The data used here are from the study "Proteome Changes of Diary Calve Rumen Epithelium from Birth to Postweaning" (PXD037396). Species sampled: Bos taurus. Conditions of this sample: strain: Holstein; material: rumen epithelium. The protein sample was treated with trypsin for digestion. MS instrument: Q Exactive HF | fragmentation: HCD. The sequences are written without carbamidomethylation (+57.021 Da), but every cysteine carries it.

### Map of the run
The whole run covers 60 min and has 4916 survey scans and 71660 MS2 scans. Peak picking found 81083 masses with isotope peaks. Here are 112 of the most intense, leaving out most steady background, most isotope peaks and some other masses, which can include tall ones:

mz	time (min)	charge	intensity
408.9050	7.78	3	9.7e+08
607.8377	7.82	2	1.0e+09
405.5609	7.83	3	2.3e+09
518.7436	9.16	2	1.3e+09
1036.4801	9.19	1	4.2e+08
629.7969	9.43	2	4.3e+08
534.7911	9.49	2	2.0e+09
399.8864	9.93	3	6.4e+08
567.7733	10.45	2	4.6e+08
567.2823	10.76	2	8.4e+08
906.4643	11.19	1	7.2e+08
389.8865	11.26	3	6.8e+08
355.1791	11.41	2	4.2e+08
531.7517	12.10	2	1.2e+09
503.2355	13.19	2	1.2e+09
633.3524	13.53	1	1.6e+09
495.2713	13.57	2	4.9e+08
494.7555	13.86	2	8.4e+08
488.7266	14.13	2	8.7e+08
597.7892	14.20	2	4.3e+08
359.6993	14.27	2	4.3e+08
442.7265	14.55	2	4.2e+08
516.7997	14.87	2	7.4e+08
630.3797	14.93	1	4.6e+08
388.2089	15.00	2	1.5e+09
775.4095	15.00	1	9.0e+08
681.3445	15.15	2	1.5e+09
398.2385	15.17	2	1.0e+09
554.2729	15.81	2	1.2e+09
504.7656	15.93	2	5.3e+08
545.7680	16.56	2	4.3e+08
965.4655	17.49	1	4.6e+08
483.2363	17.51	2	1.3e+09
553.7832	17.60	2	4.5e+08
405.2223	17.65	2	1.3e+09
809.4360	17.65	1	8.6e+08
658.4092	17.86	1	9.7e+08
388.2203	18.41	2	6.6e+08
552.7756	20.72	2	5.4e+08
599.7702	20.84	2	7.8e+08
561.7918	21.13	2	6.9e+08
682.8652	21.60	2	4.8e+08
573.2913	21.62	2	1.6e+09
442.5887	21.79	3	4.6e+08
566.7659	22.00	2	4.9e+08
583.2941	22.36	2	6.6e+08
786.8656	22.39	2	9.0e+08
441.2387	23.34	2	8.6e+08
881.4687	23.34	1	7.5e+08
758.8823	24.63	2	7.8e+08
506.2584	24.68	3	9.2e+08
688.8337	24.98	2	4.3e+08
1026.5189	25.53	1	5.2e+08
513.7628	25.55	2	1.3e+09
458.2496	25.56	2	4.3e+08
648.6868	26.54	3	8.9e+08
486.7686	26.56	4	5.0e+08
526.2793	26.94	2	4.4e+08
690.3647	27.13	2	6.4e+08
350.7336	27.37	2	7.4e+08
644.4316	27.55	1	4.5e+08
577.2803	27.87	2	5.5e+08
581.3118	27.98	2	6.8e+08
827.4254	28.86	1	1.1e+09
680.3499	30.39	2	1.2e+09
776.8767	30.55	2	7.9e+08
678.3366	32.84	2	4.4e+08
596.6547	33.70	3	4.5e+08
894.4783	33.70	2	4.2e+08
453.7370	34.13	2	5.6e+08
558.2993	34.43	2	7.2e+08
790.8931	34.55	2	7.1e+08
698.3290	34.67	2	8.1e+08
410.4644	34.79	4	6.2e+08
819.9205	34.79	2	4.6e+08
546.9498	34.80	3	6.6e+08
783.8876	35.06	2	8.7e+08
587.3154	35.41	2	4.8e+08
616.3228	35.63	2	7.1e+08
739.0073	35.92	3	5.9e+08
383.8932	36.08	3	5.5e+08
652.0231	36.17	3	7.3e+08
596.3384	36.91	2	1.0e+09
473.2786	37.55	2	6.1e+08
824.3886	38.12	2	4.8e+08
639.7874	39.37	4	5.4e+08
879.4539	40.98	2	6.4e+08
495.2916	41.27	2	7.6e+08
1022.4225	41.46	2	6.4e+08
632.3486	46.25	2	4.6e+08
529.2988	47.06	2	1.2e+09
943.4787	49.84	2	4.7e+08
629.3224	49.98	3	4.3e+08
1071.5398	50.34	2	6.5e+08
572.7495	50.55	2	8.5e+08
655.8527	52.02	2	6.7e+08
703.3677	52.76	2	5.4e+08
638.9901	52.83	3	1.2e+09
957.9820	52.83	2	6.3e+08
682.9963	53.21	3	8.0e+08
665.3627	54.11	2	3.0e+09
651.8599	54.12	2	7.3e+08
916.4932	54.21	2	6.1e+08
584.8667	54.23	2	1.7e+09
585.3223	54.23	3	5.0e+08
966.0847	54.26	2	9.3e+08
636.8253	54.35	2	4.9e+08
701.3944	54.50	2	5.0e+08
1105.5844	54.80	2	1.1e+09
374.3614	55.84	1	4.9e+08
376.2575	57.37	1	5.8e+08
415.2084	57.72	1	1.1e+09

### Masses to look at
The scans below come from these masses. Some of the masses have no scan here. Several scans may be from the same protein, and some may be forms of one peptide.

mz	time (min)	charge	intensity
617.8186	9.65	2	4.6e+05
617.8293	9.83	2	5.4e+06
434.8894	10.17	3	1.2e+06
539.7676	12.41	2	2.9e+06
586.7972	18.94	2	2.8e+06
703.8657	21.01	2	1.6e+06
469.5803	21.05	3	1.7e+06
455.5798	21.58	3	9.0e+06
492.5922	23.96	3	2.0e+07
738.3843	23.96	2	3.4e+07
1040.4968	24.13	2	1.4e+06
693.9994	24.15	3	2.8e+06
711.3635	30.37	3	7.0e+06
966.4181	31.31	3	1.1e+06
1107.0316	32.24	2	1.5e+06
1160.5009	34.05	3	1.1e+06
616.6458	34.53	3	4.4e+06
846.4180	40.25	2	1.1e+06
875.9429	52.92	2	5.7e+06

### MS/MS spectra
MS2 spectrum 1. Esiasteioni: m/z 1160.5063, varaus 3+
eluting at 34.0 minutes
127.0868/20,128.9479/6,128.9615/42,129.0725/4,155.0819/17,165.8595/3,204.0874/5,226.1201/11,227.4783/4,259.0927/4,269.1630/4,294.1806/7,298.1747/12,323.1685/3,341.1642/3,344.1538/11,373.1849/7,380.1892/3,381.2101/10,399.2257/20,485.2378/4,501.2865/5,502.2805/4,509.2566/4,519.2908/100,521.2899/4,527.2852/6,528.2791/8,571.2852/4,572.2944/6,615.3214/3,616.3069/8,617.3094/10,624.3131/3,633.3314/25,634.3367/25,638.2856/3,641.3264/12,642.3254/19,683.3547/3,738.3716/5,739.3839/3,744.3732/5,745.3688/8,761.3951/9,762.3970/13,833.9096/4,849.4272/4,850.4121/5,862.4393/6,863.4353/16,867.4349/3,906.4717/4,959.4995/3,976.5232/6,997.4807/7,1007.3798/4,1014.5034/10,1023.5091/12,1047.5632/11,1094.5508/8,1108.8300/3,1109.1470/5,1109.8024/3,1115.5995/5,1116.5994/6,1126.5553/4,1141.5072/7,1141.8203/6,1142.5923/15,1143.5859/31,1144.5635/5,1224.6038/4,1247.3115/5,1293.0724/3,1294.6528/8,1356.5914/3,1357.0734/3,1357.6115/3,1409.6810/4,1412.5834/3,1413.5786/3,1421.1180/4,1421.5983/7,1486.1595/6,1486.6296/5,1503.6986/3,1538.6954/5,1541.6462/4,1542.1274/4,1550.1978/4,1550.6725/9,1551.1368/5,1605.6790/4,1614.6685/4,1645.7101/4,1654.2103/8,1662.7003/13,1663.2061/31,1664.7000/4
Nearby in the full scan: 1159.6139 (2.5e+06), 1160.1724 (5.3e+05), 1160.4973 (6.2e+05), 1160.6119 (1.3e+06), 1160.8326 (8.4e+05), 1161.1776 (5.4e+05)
Proposed sequence: GPPQEEEEEEEEEEAAKEDAEAPGLRDHESL as its M+1 isotope
Conf.: 90%
Matched peaks: 127.09 a2; 155.08 b2; 380.19 b4; 485.24 y4; 638.29 b6; 833.91 y15 2+; 1007.38 b9-H2O; 1023.51 y9; 1094.55 y10; 1294.65 y12; 1356.59 y24 2+; 1409.68 y13; 1412.58 y25-NH3 2+; 1421.12 y25 2+; 1538.70 y14; 1541.65 y27-NH3 2+; 1605.68 y28-NH3 2+; 1654.21 y29-NH3 2+; 1662.70 y29 2+; 1663.21 y29 2+ 13C

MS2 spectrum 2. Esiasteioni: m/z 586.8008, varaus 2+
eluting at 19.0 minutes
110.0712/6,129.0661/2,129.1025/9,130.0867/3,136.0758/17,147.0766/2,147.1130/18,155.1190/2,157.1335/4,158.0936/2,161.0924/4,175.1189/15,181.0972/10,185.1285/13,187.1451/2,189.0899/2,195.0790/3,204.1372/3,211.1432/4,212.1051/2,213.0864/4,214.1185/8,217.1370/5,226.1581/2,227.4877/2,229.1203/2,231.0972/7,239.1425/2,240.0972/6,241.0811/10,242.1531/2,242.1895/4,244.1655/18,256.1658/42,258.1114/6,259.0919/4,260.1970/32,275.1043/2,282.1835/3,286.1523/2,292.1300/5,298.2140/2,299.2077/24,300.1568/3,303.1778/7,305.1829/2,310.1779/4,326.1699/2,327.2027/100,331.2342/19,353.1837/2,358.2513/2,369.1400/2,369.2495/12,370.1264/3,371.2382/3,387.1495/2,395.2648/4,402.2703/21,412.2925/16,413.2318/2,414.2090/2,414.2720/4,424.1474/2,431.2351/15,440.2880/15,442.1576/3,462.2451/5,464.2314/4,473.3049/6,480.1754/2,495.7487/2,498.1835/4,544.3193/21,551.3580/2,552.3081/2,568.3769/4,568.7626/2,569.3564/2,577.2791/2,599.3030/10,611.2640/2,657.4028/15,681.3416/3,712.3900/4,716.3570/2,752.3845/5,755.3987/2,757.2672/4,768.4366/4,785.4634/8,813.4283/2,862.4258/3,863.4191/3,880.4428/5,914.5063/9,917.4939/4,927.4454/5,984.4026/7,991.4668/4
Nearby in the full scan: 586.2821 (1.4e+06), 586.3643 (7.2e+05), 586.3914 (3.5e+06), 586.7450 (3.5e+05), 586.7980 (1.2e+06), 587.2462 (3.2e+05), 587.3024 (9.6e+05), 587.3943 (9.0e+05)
Proposed sequence: EEEQLLQQR
Conf.: 99%
Matched peaks: 158.09 y1-NH3; 175.12 y1; 231.10 a2; 241.08 b2-H2O; 259.09 b2; 286.15 y2-NH3; 303.18 y2; 370.13 b3-H2O; 414.21 y3-NH3; 431.24 y3; 498.18 b4-H2O; 544.32 y4; 611.26 b5-H2O; 657.40 y5; 768.44 y6-NH3; 785.46 y6; 914.51 y7

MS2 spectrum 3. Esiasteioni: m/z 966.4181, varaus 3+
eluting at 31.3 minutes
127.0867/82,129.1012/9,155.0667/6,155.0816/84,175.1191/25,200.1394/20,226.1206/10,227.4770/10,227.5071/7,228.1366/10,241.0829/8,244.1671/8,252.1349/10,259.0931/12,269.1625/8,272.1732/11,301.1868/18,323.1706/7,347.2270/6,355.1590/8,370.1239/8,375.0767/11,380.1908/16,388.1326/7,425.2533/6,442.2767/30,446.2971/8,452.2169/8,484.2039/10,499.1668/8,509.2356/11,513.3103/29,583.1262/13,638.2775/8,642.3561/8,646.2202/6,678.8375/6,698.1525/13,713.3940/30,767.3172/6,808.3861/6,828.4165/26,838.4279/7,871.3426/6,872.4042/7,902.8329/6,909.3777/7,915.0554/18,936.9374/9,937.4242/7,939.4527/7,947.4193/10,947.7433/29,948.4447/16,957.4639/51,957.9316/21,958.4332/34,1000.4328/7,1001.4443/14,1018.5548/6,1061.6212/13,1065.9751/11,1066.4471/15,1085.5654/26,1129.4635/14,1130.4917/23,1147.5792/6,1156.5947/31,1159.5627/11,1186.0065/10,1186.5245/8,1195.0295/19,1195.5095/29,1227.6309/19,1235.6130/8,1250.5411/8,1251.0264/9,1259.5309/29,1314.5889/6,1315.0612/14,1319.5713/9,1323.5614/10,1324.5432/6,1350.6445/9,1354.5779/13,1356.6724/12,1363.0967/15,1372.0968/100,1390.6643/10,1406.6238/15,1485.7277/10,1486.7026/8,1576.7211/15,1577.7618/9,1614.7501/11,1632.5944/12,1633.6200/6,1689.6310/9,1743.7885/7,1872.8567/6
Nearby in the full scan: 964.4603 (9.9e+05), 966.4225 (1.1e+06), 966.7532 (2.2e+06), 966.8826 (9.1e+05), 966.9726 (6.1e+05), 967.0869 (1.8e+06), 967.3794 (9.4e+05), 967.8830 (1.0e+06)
Proposed sequence: GPPQEEEEEEEEEEAAKEDAEAPGLR
Conf.: 99%
Matched peaks: 127.09 a2; 155.08 b2; 175.12 y1; 200.14 internal AK; 226.12 internal PQ; 241.08 internal EE-H2O; 252.13 b3; 259.09 internal EE; 323.17 internal PPQ; 355.16 internal PQE; 370.12 internal EEE-H2O; 380.19 b4; 388.13 internal EEE; 425.25 y4-NH3; 442.28 y4; 452.22 internal PPQE; 484.20 internal PQEE; 509.24 b5; 513.31 y5; 638.28 b6; 642.36 y6; 678.84 y13 2+; 713.39 y7; 767.32 b7; 828.42 y8; 872.40 y16 2+; 915.06 y24 3+; 936.94 y17 2+; 939.45 y9-H2O; 957.46 y9; 1001.44 y18 2+; 1065.98 y19 2+; 1085.57 y10; 1130.49 y20 2+; 1156.59 y11; 1186.01 y21-H2O 2+; 1195.03 y21 2+; 1227.63 y12; 1250.54 y22-H2O 2+; 1251.03 y22-NH3 2+; 1259.53 y22 2+; 1315.06 y23-NH3 2+; 1323.56 y23 2+; 1356.67 y13; 1363.10 y24-H2O 2+; 1372.10 y24 2+; 1485.73 y14; 1614.75 y15; 1743.79 y16; 1872.86 y17

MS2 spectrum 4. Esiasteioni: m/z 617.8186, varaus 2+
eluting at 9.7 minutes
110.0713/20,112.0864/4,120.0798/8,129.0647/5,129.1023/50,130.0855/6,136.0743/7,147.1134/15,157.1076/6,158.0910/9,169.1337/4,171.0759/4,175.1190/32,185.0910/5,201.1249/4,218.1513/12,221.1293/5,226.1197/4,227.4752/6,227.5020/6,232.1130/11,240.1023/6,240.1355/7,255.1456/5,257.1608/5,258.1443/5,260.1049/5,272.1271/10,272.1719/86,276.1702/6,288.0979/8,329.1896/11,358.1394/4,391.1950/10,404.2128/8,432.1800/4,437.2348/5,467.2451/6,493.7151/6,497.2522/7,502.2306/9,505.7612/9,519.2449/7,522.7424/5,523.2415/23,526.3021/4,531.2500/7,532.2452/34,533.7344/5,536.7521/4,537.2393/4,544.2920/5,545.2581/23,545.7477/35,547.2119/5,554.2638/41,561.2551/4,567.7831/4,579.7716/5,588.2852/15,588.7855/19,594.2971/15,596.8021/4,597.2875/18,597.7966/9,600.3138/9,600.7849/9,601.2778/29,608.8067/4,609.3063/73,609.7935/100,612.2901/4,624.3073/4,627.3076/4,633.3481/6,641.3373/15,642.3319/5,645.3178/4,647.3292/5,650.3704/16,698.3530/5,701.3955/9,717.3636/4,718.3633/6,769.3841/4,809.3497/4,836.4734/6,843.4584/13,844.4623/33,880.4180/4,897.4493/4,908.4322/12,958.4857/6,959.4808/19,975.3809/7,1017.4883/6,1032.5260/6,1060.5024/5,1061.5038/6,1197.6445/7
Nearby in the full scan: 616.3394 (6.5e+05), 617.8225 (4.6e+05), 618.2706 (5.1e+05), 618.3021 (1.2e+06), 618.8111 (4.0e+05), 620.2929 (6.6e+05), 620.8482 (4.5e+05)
Proposed sequence: RQQLDQQYR
Conf.: 95%
Matched peaks: 112.09 Imm-R-NH3; 136.07 Imm-Y; 157.11 y1-H2O; 158.09 y1-NH3; 175.12 y1; 255.15 b4-NH3 2+; 526.30 b4; 531.25 y8-NH3 2+; 594.30 y4; 608.81 parent-H2O 2+; 609.31 parent-NH3 2+; 624.31 b5-NH3; 641.34 b5; 769.38 b6; 880.42 b7-NH3; 897.45 b7; 1060.50 b8; 1061.50 y8-NH3

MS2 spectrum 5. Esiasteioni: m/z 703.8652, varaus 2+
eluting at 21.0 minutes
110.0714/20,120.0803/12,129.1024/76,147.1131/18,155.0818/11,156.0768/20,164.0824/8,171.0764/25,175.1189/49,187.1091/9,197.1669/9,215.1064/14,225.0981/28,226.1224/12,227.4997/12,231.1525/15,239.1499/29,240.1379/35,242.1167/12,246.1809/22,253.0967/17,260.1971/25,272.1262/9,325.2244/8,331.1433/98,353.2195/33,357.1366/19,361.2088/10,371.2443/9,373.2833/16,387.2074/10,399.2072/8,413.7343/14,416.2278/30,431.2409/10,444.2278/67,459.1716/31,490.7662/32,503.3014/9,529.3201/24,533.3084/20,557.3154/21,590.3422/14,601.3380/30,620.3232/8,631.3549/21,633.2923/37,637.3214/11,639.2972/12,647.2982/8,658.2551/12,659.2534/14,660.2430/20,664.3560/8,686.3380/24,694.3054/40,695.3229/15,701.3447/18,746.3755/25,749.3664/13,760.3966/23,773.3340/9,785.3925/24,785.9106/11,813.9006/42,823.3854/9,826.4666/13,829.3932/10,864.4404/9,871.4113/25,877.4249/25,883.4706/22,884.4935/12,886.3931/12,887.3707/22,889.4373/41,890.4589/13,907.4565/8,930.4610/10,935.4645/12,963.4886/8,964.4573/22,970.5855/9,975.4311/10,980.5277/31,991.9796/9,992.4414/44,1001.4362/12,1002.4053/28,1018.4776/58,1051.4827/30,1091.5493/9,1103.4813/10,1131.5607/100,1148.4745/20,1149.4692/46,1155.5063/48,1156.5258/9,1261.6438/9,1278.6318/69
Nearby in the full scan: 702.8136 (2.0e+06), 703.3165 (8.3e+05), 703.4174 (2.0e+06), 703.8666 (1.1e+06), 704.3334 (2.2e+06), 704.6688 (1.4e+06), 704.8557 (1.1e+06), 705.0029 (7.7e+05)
Proposed sequence: KFLEEEQSLQR
Conf.: 99%
Matched peaks: 120.08 Imm-F; 175.12 y1; 371.24 b3-H2O; 503.30 y4; 631.35 y5; 760.40 y6; 889.44 y7; 1018.48 y8; 1131.56 y9; 1278.63 y10

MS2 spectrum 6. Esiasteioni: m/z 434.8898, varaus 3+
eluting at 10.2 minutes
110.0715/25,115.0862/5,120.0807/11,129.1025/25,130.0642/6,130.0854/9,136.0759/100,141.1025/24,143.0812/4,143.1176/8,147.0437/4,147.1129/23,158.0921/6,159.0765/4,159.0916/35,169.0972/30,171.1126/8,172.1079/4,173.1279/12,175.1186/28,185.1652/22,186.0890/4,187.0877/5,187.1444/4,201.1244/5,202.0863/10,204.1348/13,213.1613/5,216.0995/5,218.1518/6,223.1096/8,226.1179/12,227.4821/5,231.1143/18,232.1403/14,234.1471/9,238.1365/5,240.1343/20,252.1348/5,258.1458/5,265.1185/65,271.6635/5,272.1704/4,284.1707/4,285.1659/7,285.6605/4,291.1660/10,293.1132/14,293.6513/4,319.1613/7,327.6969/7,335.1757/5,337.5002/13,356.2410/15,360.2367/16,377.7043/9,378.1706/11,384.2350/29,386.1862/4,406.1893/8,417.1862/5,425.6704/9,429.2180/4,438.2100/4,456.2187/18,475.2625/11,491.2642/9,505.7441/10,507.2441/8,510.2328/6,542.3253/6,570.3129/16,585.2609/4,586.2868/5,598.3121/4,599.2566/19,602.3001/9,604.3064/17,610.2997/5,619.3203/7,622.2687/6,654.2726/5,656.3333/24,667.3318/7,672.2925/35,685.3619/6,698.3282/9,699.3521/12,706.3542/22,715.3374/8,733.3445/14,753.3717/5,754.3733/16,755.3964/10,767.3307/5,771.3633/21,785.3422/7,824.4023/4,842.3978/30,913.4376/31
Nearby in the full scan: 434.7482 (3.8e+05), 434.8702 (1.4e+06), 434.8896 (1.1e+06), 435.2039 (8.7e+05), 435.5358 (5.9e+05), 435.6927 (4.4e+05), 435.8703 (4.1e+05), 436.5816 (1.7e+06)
Proposed sequence: RQVWEEDKGR
Conf.: 99%
Matched peaks: 158.09 y1-NH3; 159.09 Imm-W; 172.11 y3-NH3 2+; 175.12 y1; 232.14 y2; 238.14 y4 2+; 285.17 b2; 285.66 b4 2+; 293.65 y5-H2O 2+; 356.24 a3; 360.24 y3; 384.24 b3; 406.19 b6-NH3 2+; 429.22 parent-NH3 3+; 475.26 y4; 570.31 b4; 586.29 y5-H2O; 604.31 y5; 699.35 b5; 715.34 y6-H2O; 733.34 y6

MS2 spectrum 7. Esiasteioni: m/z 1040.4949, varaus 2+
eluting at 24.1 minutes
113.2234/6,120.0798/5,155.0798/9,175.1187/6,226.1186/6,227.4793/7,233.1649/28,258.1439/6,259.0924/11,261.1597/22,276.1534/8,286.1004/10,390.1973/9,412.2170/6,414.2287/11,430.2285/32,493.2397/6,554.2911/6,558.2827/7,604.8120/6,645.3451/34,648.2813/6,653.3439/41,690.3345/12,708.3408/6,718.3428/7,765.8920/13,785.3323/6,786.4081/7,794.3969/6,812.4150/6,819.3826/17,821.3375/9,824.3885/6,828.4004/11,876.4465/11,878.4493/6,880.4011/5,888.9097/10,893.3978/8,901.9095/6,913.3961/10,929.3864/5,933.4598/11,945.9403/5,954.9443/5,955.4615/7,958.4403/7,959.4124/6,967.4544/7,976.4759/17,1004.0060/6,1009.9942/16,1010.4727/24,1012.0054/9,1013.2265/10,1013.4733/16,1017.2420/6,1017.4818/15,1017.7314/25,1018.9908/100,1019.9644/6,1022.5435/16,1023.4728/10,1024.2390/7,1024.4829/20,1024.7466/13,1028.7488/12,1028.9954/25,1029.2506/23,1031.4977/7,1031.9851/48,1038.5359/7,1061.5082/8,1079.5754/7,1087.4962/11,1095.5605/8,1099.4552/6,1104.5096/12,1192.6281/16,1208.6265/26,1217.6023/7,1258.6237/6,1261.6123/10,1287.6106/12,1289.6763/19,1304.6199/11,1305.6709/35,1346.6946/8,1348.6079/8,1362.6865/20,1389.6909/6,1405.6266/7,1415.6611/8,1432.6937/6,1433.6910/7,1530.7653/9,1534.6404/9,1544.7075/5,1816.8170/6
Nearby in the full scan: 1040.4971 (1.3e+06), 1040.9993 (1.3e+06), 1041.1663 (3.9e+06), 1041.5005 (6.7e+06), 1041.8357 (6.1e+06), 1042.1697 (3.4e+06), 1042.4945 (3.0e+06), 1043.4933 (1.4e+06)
Proposed sequence: FLEEEQSLQR[Deamidated]EREEEK
Conf.: 90%
Matched peaks: 120.08 Imm-F; 233.16 a2; 258.14 y2-H2O; 261.16 b2; 276.15 y2; 390.20 b3; 648.28 b5; 690.33 y5; 708.34 y11-NH3 2+; 819.38 y6; 901.91 y14-NH3 2+; 958.44 b8-H2O; 959.41 b8-NH3; 967.45 b15 2+; 976.48 b8; 1031.50 parent-H2O 2+; 1031.99 parent-NH3 2+; 1087.50 b9-NH3; 1104.51 b9; 1217.60 y9; 1261.61 b10; 1287.61 y10-NH3; 1304.62 y10; 1415.66 y11-NH3; 1432.69 y11; 1433.69 y11 13C; 1544.71 y12-NH3

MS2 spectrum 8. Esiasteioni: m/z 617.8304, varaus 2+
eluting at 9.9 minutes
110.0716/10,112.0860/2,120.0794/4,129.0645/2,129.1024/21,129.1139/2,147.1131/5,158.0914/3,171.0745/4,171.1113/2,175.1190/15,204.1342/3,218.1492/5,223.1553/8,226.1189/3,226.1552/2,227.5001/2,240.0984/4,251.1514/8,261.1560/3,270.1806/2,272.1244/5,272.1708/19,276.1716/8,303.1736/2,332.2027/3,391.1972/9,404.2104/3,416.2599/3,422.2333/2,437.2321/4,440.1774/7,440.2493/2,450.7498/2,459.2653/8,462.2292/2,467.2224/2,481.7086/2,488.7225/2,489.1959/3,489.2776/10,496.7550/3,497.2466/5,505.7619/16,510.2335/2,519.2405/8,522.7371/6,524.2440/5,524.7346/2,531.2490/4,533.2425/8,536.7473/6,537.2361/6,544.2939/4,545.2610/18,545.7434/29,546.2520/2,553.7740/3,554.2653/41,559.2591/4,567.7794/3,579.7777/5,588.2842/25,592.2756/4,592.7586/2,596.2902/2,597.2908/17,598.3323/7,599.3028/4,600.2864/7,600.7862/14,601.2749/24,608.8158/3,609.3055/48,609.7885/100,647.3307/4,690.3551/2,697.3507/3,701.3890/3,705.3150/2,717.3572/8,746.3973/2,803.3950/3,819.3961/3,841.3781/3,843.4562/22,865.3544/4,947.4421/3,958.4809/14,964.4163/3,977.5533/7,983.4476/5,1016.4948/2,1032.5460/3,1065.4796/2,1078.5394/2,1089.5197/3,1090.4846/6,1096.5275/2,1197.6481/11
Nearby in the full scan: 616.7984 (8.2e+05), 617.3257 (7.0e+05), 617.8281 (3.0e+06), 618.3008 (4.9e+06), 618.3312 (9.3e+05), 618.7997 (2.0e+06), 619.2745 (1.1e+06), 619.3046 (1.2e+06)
Proposed sequence: KFREEEQLR
Conf.: 85%
Matched peaks: 112.09 Imm-R-NH3; 120.08 Imm-F; 129.11 Imm-R; 158.09 y1-NH3; 175.12 y1; 276.17 b2; 416.26 y3; 544.29 b4-NH3; 545.26 y8-NH3 2+; 553.77 y8 2+; 608.82 parent-H2O 2+; 609.31 parent-NH3 2+; 690.36 b5; 803.40 y6; 819.40 b6; 947.44 b7; 1089.52 y8-NH3
Probable co-eluting peptide: FKDPVKDGEAK/2 at m/z 617.33, with 147.11 y1; 218.15 y2; 391.20 b3; 404.21 y4; 519.24 y5; 647.33 y6; 746.40 y7; 843.46 y8; 958.48 y9; 1016.49 b9

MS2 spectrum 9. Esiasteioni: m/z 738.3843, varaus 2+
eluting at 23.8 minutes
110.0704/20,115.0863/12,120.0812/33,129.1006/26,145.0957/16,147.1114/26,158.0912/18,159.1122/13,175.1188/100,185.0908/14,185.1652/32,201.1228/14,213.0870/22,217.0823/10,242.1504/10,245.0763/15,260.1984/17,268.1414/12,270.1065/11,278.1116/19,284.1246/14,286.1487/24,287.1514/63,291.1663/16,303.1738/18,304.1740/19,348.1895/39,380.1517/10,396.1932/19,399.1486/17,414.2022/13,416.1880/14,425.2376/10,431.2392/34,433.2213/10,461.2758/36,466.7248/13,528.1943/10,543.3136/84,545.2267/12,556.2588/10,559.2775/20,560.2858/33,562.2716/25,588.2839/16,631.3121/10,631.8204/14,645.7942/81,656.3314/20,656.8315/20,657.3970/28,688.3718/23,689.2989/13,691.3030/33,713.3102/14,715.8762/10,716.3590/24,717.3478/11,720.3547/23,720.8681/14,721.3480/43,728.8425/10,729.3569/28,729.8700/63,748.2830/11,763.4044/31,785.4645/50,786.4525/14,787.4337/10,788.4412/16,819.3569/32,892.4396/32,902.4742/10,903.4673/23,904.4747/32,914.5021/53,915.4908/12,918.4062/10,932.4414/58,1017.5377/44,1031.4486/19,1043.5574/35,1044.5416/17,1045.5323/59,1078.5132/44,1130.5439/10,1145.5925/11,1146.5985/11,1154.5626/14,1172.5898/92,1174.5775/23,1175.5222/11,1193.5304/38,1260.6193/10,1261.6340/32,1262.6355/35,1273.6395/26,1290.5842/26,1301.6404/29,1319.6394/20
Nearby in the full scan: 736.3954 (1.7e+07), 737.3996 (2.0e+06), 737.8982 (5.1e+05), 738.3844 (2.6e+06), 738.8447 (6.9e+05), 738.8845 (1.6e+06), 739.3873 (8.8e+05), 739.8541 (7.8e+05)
Compared with scan 2, this peptide measures about 303.17 Da heavier. Shared peaks include that scan's y1, y2, y3, y5, y6 and y7. Moved by the same mass: that scan's b2 to 562.27 (b4 here).
Proposed sequence: FREEEQLLQQR
Conf.: 99%
Matched peaks: 120.08 Imm-F; 158.09 y1-NH3; 175.12 y1; 286.15 y2-NH3; 287.15 b2-NH3; 303.17 y2; 304.17 b2; 414.20 y3-NH3; 416.19 b3-NH3; 431.24 y3; 433.22 b3; 466.72 b7 2+; 545.23 b4-NH3; 562.27 b4; 656.33 y10-NH3 2+; 656.83 y10-NH3 2+ 13C; 657.40 y5; 691.30 b5; 729.87 parent-NH3 2+; 785.46 y6; 819.36 b6; 914.50 y7; 932.44 b7; 1017.54 a8; 1043.56 y8; 1045.53 b8; 1154.56 y9-H2O; 1172.59 y9; 1301.64 b10
Probable co-eluting peptide: VSPDGEEGYPGELK/2 at m/z 738.84, with 147.11 y1; 260.20 y2; 543.31 y5; 892.44 y8; 1193.53 y11; 1290.58 y12

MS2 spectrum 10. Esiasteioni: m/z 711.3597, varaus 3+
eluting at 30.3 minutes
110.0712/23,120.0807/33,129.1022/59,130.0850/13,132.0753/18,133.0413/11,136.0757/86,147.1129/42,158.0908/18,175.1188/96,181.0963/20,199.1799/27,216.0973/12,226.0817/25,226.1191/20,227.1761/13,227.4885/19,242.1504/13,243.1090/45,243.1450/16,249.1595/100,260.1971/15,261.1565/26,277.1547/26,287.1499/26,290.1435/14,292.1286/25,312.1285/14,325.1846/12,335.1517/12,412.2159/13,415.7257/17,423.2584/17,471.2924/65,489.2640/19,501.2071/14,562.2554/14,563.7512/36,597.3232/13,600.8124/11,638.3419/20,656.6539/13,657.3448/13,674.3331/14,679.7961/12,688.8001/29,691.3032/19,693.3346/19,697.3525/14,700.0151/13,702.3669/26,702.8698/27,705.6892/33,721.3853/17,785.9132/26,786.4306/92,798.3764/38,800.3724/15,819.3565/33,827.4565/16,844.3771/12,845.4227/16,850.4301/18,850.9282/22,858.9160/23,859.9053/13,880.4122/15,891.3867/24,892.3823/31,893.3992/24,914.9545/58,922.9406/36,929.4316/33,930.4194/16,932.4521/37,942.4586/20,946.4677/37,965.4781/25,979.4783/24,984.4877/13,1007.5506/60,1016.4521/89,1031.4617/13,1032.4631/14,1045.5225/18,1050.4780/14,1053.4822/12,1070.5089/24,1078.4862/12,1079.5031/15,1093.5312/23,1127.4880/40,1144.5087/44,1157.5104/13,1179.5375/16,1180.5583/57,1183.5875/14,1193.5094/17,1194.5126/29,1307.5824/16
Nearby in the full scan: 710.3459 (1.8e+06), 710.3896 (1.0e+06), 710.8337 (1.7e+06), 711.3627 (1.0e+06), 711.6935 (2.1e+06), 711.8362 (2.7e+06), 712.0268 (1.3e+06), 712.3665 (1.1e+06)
Proposed sequence: FREEEQLLQEREEQLR
Conf.: 99%
Matched peaks: 120.08 Imm-F; 158.09 y1-NH3; 175.12 y1; 287.15 b2-NH3; 415.73 y6 2+; 562.26 b4; 600.81 y9 2+; 691.30 b5; 705.69 parent-NH3 3+; 721.39 y11 2+; 785.91 y12 2+; 819.36 b6; 850.43 y13 2+; 850.93 y13 2+ 13C; 858.92 b13 2+; 914.95 y14 2+; 922.94 b14 2+; 932.45 b7; 942.46 y7-NH3; 979.48 b15 2+; 984.49 y15-NH3 2+; 1045.52 b8; 1070.51 y8-NH3; 1183.59 y9-NH3
Probable co-eluting peptide: NQSFCPTVNLDK/2 at m/z 711.84, with 147.11 y1; 243.11 b2; 489.26 y4; 786.43 y7; 946.47 y8; 1093.53 y9; 1180.56 y10

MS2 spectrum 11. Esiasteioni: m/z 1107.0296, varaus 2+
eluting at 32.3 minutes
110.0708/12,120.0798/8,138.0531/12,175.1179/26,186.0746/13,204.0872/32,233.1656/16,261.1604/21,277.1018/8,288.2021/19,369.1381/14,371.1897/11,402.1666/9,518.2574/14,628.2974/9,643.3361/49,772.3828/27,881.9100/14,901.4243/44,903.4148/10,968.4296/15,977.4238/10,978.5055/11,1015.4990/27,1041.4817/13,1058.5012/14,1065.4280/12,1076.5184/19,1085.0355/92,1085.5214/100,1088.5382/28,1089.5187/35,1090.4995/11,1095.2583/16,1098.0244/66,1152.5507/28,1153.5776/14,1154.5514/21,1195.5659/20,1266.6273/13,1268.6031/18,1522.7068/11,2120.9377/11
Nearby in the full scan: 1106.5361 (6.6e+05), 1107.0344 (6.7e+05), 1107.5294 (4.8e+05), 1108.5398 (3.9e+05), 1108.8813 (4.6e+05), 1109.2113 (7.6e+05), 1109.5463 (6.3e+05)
Proposed sequence: FLEQEEQ[Deamidated]LHREEPEELR as its M+1 isotope
Conf.: 50%
Other contenders: FLEQEEQLHREEPEELR as its M+2 isotope (30%); FLEQ[Deamidated]EEQLHREEPEELR as its M+1 isotope (5%)
Deamidation and a 13C precursor both add about 1 Da.
Matched peaks for the leading candidate: 110.07 Imm-H; 120.08 Imm-F; 175.12 y1; 233.17 a2; 261.16 b2; 288.20 y2; 371.19 internal LEQ; 518.26 b4; 643.34 y5; 772.38 y6; 901.42 y7; 903.41 y14-NH3 2+; 1098.02 parent-NH3 2+

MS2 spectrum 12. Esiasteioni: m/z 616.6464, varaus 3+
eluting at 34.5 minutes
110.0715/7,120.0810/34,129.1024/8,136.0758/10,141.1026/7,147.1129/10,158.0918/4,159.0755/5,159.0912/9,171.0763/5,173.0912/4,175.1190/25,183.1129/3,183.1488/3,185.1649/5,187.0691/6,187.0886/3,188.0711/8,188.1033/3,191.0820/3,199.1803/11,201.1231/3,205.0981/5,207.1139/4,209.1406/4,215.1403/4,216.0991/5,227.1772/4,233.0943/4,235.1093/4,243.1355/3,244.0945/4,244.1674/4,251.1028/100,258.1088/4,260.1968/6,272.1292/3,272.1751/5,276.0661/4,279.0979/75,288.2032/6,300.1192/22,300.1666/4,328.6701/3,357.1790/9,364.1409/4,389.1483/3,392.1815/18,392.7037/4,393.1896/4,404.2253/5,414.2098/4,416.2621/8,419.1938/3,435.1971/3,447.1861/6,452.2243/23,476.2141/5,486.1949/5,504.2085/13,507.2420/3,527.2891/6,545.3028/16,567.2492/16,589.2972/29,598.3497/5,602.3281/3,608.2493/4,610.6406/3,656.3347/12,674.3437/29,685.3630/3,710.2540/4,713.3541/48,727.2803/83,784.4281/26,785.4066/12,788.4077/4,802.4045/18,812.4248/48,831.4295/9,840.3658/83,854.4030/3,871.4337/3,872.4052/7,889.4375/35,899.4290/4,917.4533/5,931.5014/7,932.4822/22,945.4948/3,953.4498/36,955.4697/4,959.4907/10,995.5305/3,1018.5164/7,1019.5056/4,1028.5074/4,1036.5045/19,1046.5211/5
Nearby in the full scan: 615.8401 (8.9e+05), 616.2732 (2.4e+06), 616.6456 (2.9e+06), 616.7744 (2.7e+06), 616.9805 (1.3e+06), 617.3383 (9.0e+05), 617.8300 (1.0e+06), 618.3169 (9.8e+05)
Proposed sequence: RQELEGVFSQEEQLR
Conf.: 99%
Matched peaks: 120.08 Imm-F; 158.09 y1-NH3; 175.12 y1; 288.20 y2; 328.67 b5 2+; 357.18 b6 2+; 392.70 y6-H2O 2+; 393.19 y6-NH3 2+; 414.21 b3; 416.26 y3; 527.29 b4; 545.30 y4; 610.64 parent-H2O 3+; 656.33 b5; 674.34 y5; 685.36 a6; 713.35 b6; 784.43 a7; 802.40 y6; 812.42 b7; 871.43 y7-H2O; 872.41 y7-NH3; 889.44 y7; 931.50 a8; 959.49 b8; 1028.51 b9-H2O; 1036.50 y8; 1046.52 b9

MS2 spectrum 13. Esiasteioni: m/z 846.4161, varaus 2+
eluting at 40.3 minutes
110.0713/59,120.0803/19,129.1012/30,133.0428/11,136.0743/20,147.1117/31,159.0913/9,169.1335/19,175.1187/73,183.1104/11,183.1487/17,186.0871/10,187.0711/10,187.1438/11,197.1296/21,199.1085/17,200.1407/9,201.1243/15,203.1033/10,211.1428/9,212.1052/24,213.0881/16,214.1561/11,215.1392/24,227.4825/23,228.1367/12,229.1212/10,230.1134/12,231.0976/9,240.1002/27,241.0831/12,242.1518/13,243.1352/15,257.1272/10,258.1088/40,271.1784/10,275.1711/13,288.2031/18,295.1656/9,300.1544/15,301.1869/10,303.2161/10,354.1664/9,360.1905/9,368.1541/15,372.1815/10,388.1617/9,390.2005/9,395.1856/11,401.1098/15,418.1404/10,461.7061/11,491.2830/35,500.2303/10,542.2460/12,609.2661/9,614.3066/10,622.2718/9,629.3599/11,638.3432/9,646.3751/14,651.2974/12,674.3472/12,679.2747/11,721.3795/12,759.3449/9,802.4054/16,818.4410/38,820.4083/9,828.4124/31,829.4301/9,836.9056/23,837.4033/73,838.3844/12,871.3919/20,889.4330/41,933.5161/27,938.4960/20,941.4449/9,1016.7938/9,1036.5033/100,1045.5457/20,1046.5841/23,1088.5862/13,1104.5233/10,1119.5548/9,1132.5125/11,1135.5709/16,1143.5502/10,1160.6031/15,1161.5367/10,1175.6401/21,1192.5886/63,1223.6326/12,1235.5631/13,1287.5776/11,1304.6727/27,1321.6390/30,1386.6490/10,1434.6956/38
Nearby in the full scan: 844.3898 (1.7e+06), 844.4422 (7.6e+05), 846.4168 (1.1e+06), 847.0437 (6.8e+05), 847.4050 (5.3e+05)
Compared with scan 12, this peptide measures about 156.10 Da lighter. The peaks in common include scan 12's y1, y2, y5, y6, y7 and y8. Moved by the same mass: scan 12's b3 to 258.11 (b2 here), b5 to 500.23 (b4 here).
Proposed sequence: QELEGVFSQEEQLR
Conf.: 99%
Matched peaks: 120.08 Imm-F; 175.12 y1; 230.11 a2; 240.10 b2-H2O; 241.08 b2-NH3; 258.11 b2; 271.18 y2-NH3; 288.20 y2; 300.15 internal LEG; 354.17 b3-NH3; 500.23 b4; 674.35 y5; 802.41 y6; 837.40 parent-H2O 2+; 889.43 y7; 1036.50 y8; 1135.57 y9; 1192.59 y10; 1321.64 y11

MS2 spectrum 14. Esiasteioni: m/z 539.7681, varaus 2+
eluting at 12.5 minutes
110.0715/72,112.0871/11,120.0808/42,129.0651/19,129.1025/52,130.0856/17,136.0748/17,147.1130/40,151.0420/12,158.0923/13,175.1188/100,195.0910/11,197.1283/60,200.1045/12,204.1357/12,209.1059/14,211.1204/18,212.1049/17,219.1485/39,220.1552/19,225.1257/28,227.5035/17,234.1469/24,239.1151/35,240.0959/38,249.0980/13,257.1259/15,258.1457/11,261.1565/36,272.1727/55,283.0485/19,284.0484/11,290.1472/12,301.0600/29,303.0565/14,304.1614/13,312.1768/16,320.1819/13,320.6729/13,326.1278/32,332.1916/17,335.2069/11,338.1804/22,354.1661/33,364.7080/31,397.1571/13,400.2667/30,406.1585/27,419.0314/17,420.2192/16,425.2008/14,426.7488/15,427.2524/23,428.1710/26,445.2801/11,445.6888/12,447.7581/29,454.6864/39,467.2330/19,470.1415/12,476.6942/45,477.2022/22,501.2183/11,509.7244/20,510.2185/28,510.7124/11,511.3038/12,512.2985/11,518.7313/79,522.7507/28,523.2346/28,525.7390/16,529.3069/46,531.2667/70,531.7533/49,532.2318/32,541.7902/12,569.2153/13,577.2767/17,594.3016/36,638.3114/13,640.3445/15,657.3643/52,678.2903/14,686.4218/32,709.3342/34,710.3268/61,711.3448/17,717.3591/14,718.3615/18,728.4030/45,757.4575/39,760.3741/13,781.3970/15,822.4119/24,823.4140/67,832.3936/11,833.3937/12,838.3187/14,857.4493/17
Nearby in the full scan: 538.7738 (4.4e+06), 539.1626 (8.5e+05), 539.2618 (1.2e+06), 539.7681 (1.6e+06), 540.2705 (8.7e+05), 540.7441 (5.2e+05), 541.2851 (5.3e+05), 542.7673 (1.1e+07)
Proposed sequence: QQLDQQYR
Conf.: 90%
Matched peaks: 112.09 Imm-R-NH3; 136.07 Imm-Y; 158.09 y1-NH3; 175.12 y1; 239.12 b2-H2O; 240.10 b2-NH3; 257.13 b2; 338.18 y2; 467.23 b4-H2O; 577.28 y4-NH3; 594.30 y4; 709.33 y5; 822.41 y6

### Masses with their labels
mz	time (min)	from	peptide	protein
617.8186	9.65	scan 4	RQQLDQQYR	TCHH
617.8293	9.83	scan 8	KFREEEQLR	TCHH
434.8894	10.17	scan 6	RQVWEEDKGR	TCHH
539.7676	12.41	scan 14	QQLDQQYR	TCHH
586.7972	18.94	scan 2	EEEQLLQQR	TCHH
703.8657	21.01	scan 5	KFLEEEQSLQR	TCHH
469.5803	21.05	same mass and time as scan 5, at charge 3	KFLEEEQSLQR	TCHH
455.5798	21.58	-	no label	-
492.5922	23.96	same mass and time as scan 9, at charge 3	FREEEQLLQQR	TCHH
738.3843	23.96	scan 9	FREEEQLLQQR	TCHH
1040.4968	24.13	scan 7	FLEEEQSLQR[Deamidated]EREEEK	TCHH
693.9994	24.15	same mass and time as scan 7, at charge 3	FLEEEQSLQR[Deamidated]EREEEK	TCHH
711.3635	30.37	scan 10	FREEEQLLQEREEQLR	TCHH
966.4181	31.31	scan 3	GPPQEEEEEEEEEEAAKEDAEAPGLR	HDGF
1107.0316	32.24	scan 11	FLEQEEQ[Deamidated]LHREEPEELR as its M+1 isotope (uncertain)	TCHH
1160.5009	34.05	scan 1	GPPQEEEEEEEEEEAAKEDAEAPGLRDHESL as its M+1 isotope	HDGF
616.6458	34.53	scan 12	RQELEGVFSQEEQLR	TCHH
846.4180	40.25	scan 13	QELEGVFSQEEQLR	TCHH
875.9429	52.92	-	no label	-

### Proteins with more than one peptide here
- Scans 1 and 3: 2 peptides of Hepatoma-derived growth factor (HDGF, Q9XSK7). These scans cover residues 209-239 of its 239 residues.
- Scans 2, 4, 5, 6, 7, 8, 9, 10, 11, 12, 13 and 14: 12 peptides of Trichohyalin (TCHH, A0A3Q1LZM5). These scans cover residues 985-1000, 1008-1018, 1228-1242, 1259-1275, 1285-1301, 1303-1311, 1343-1351 and 1371-1380 of its 1414 residues.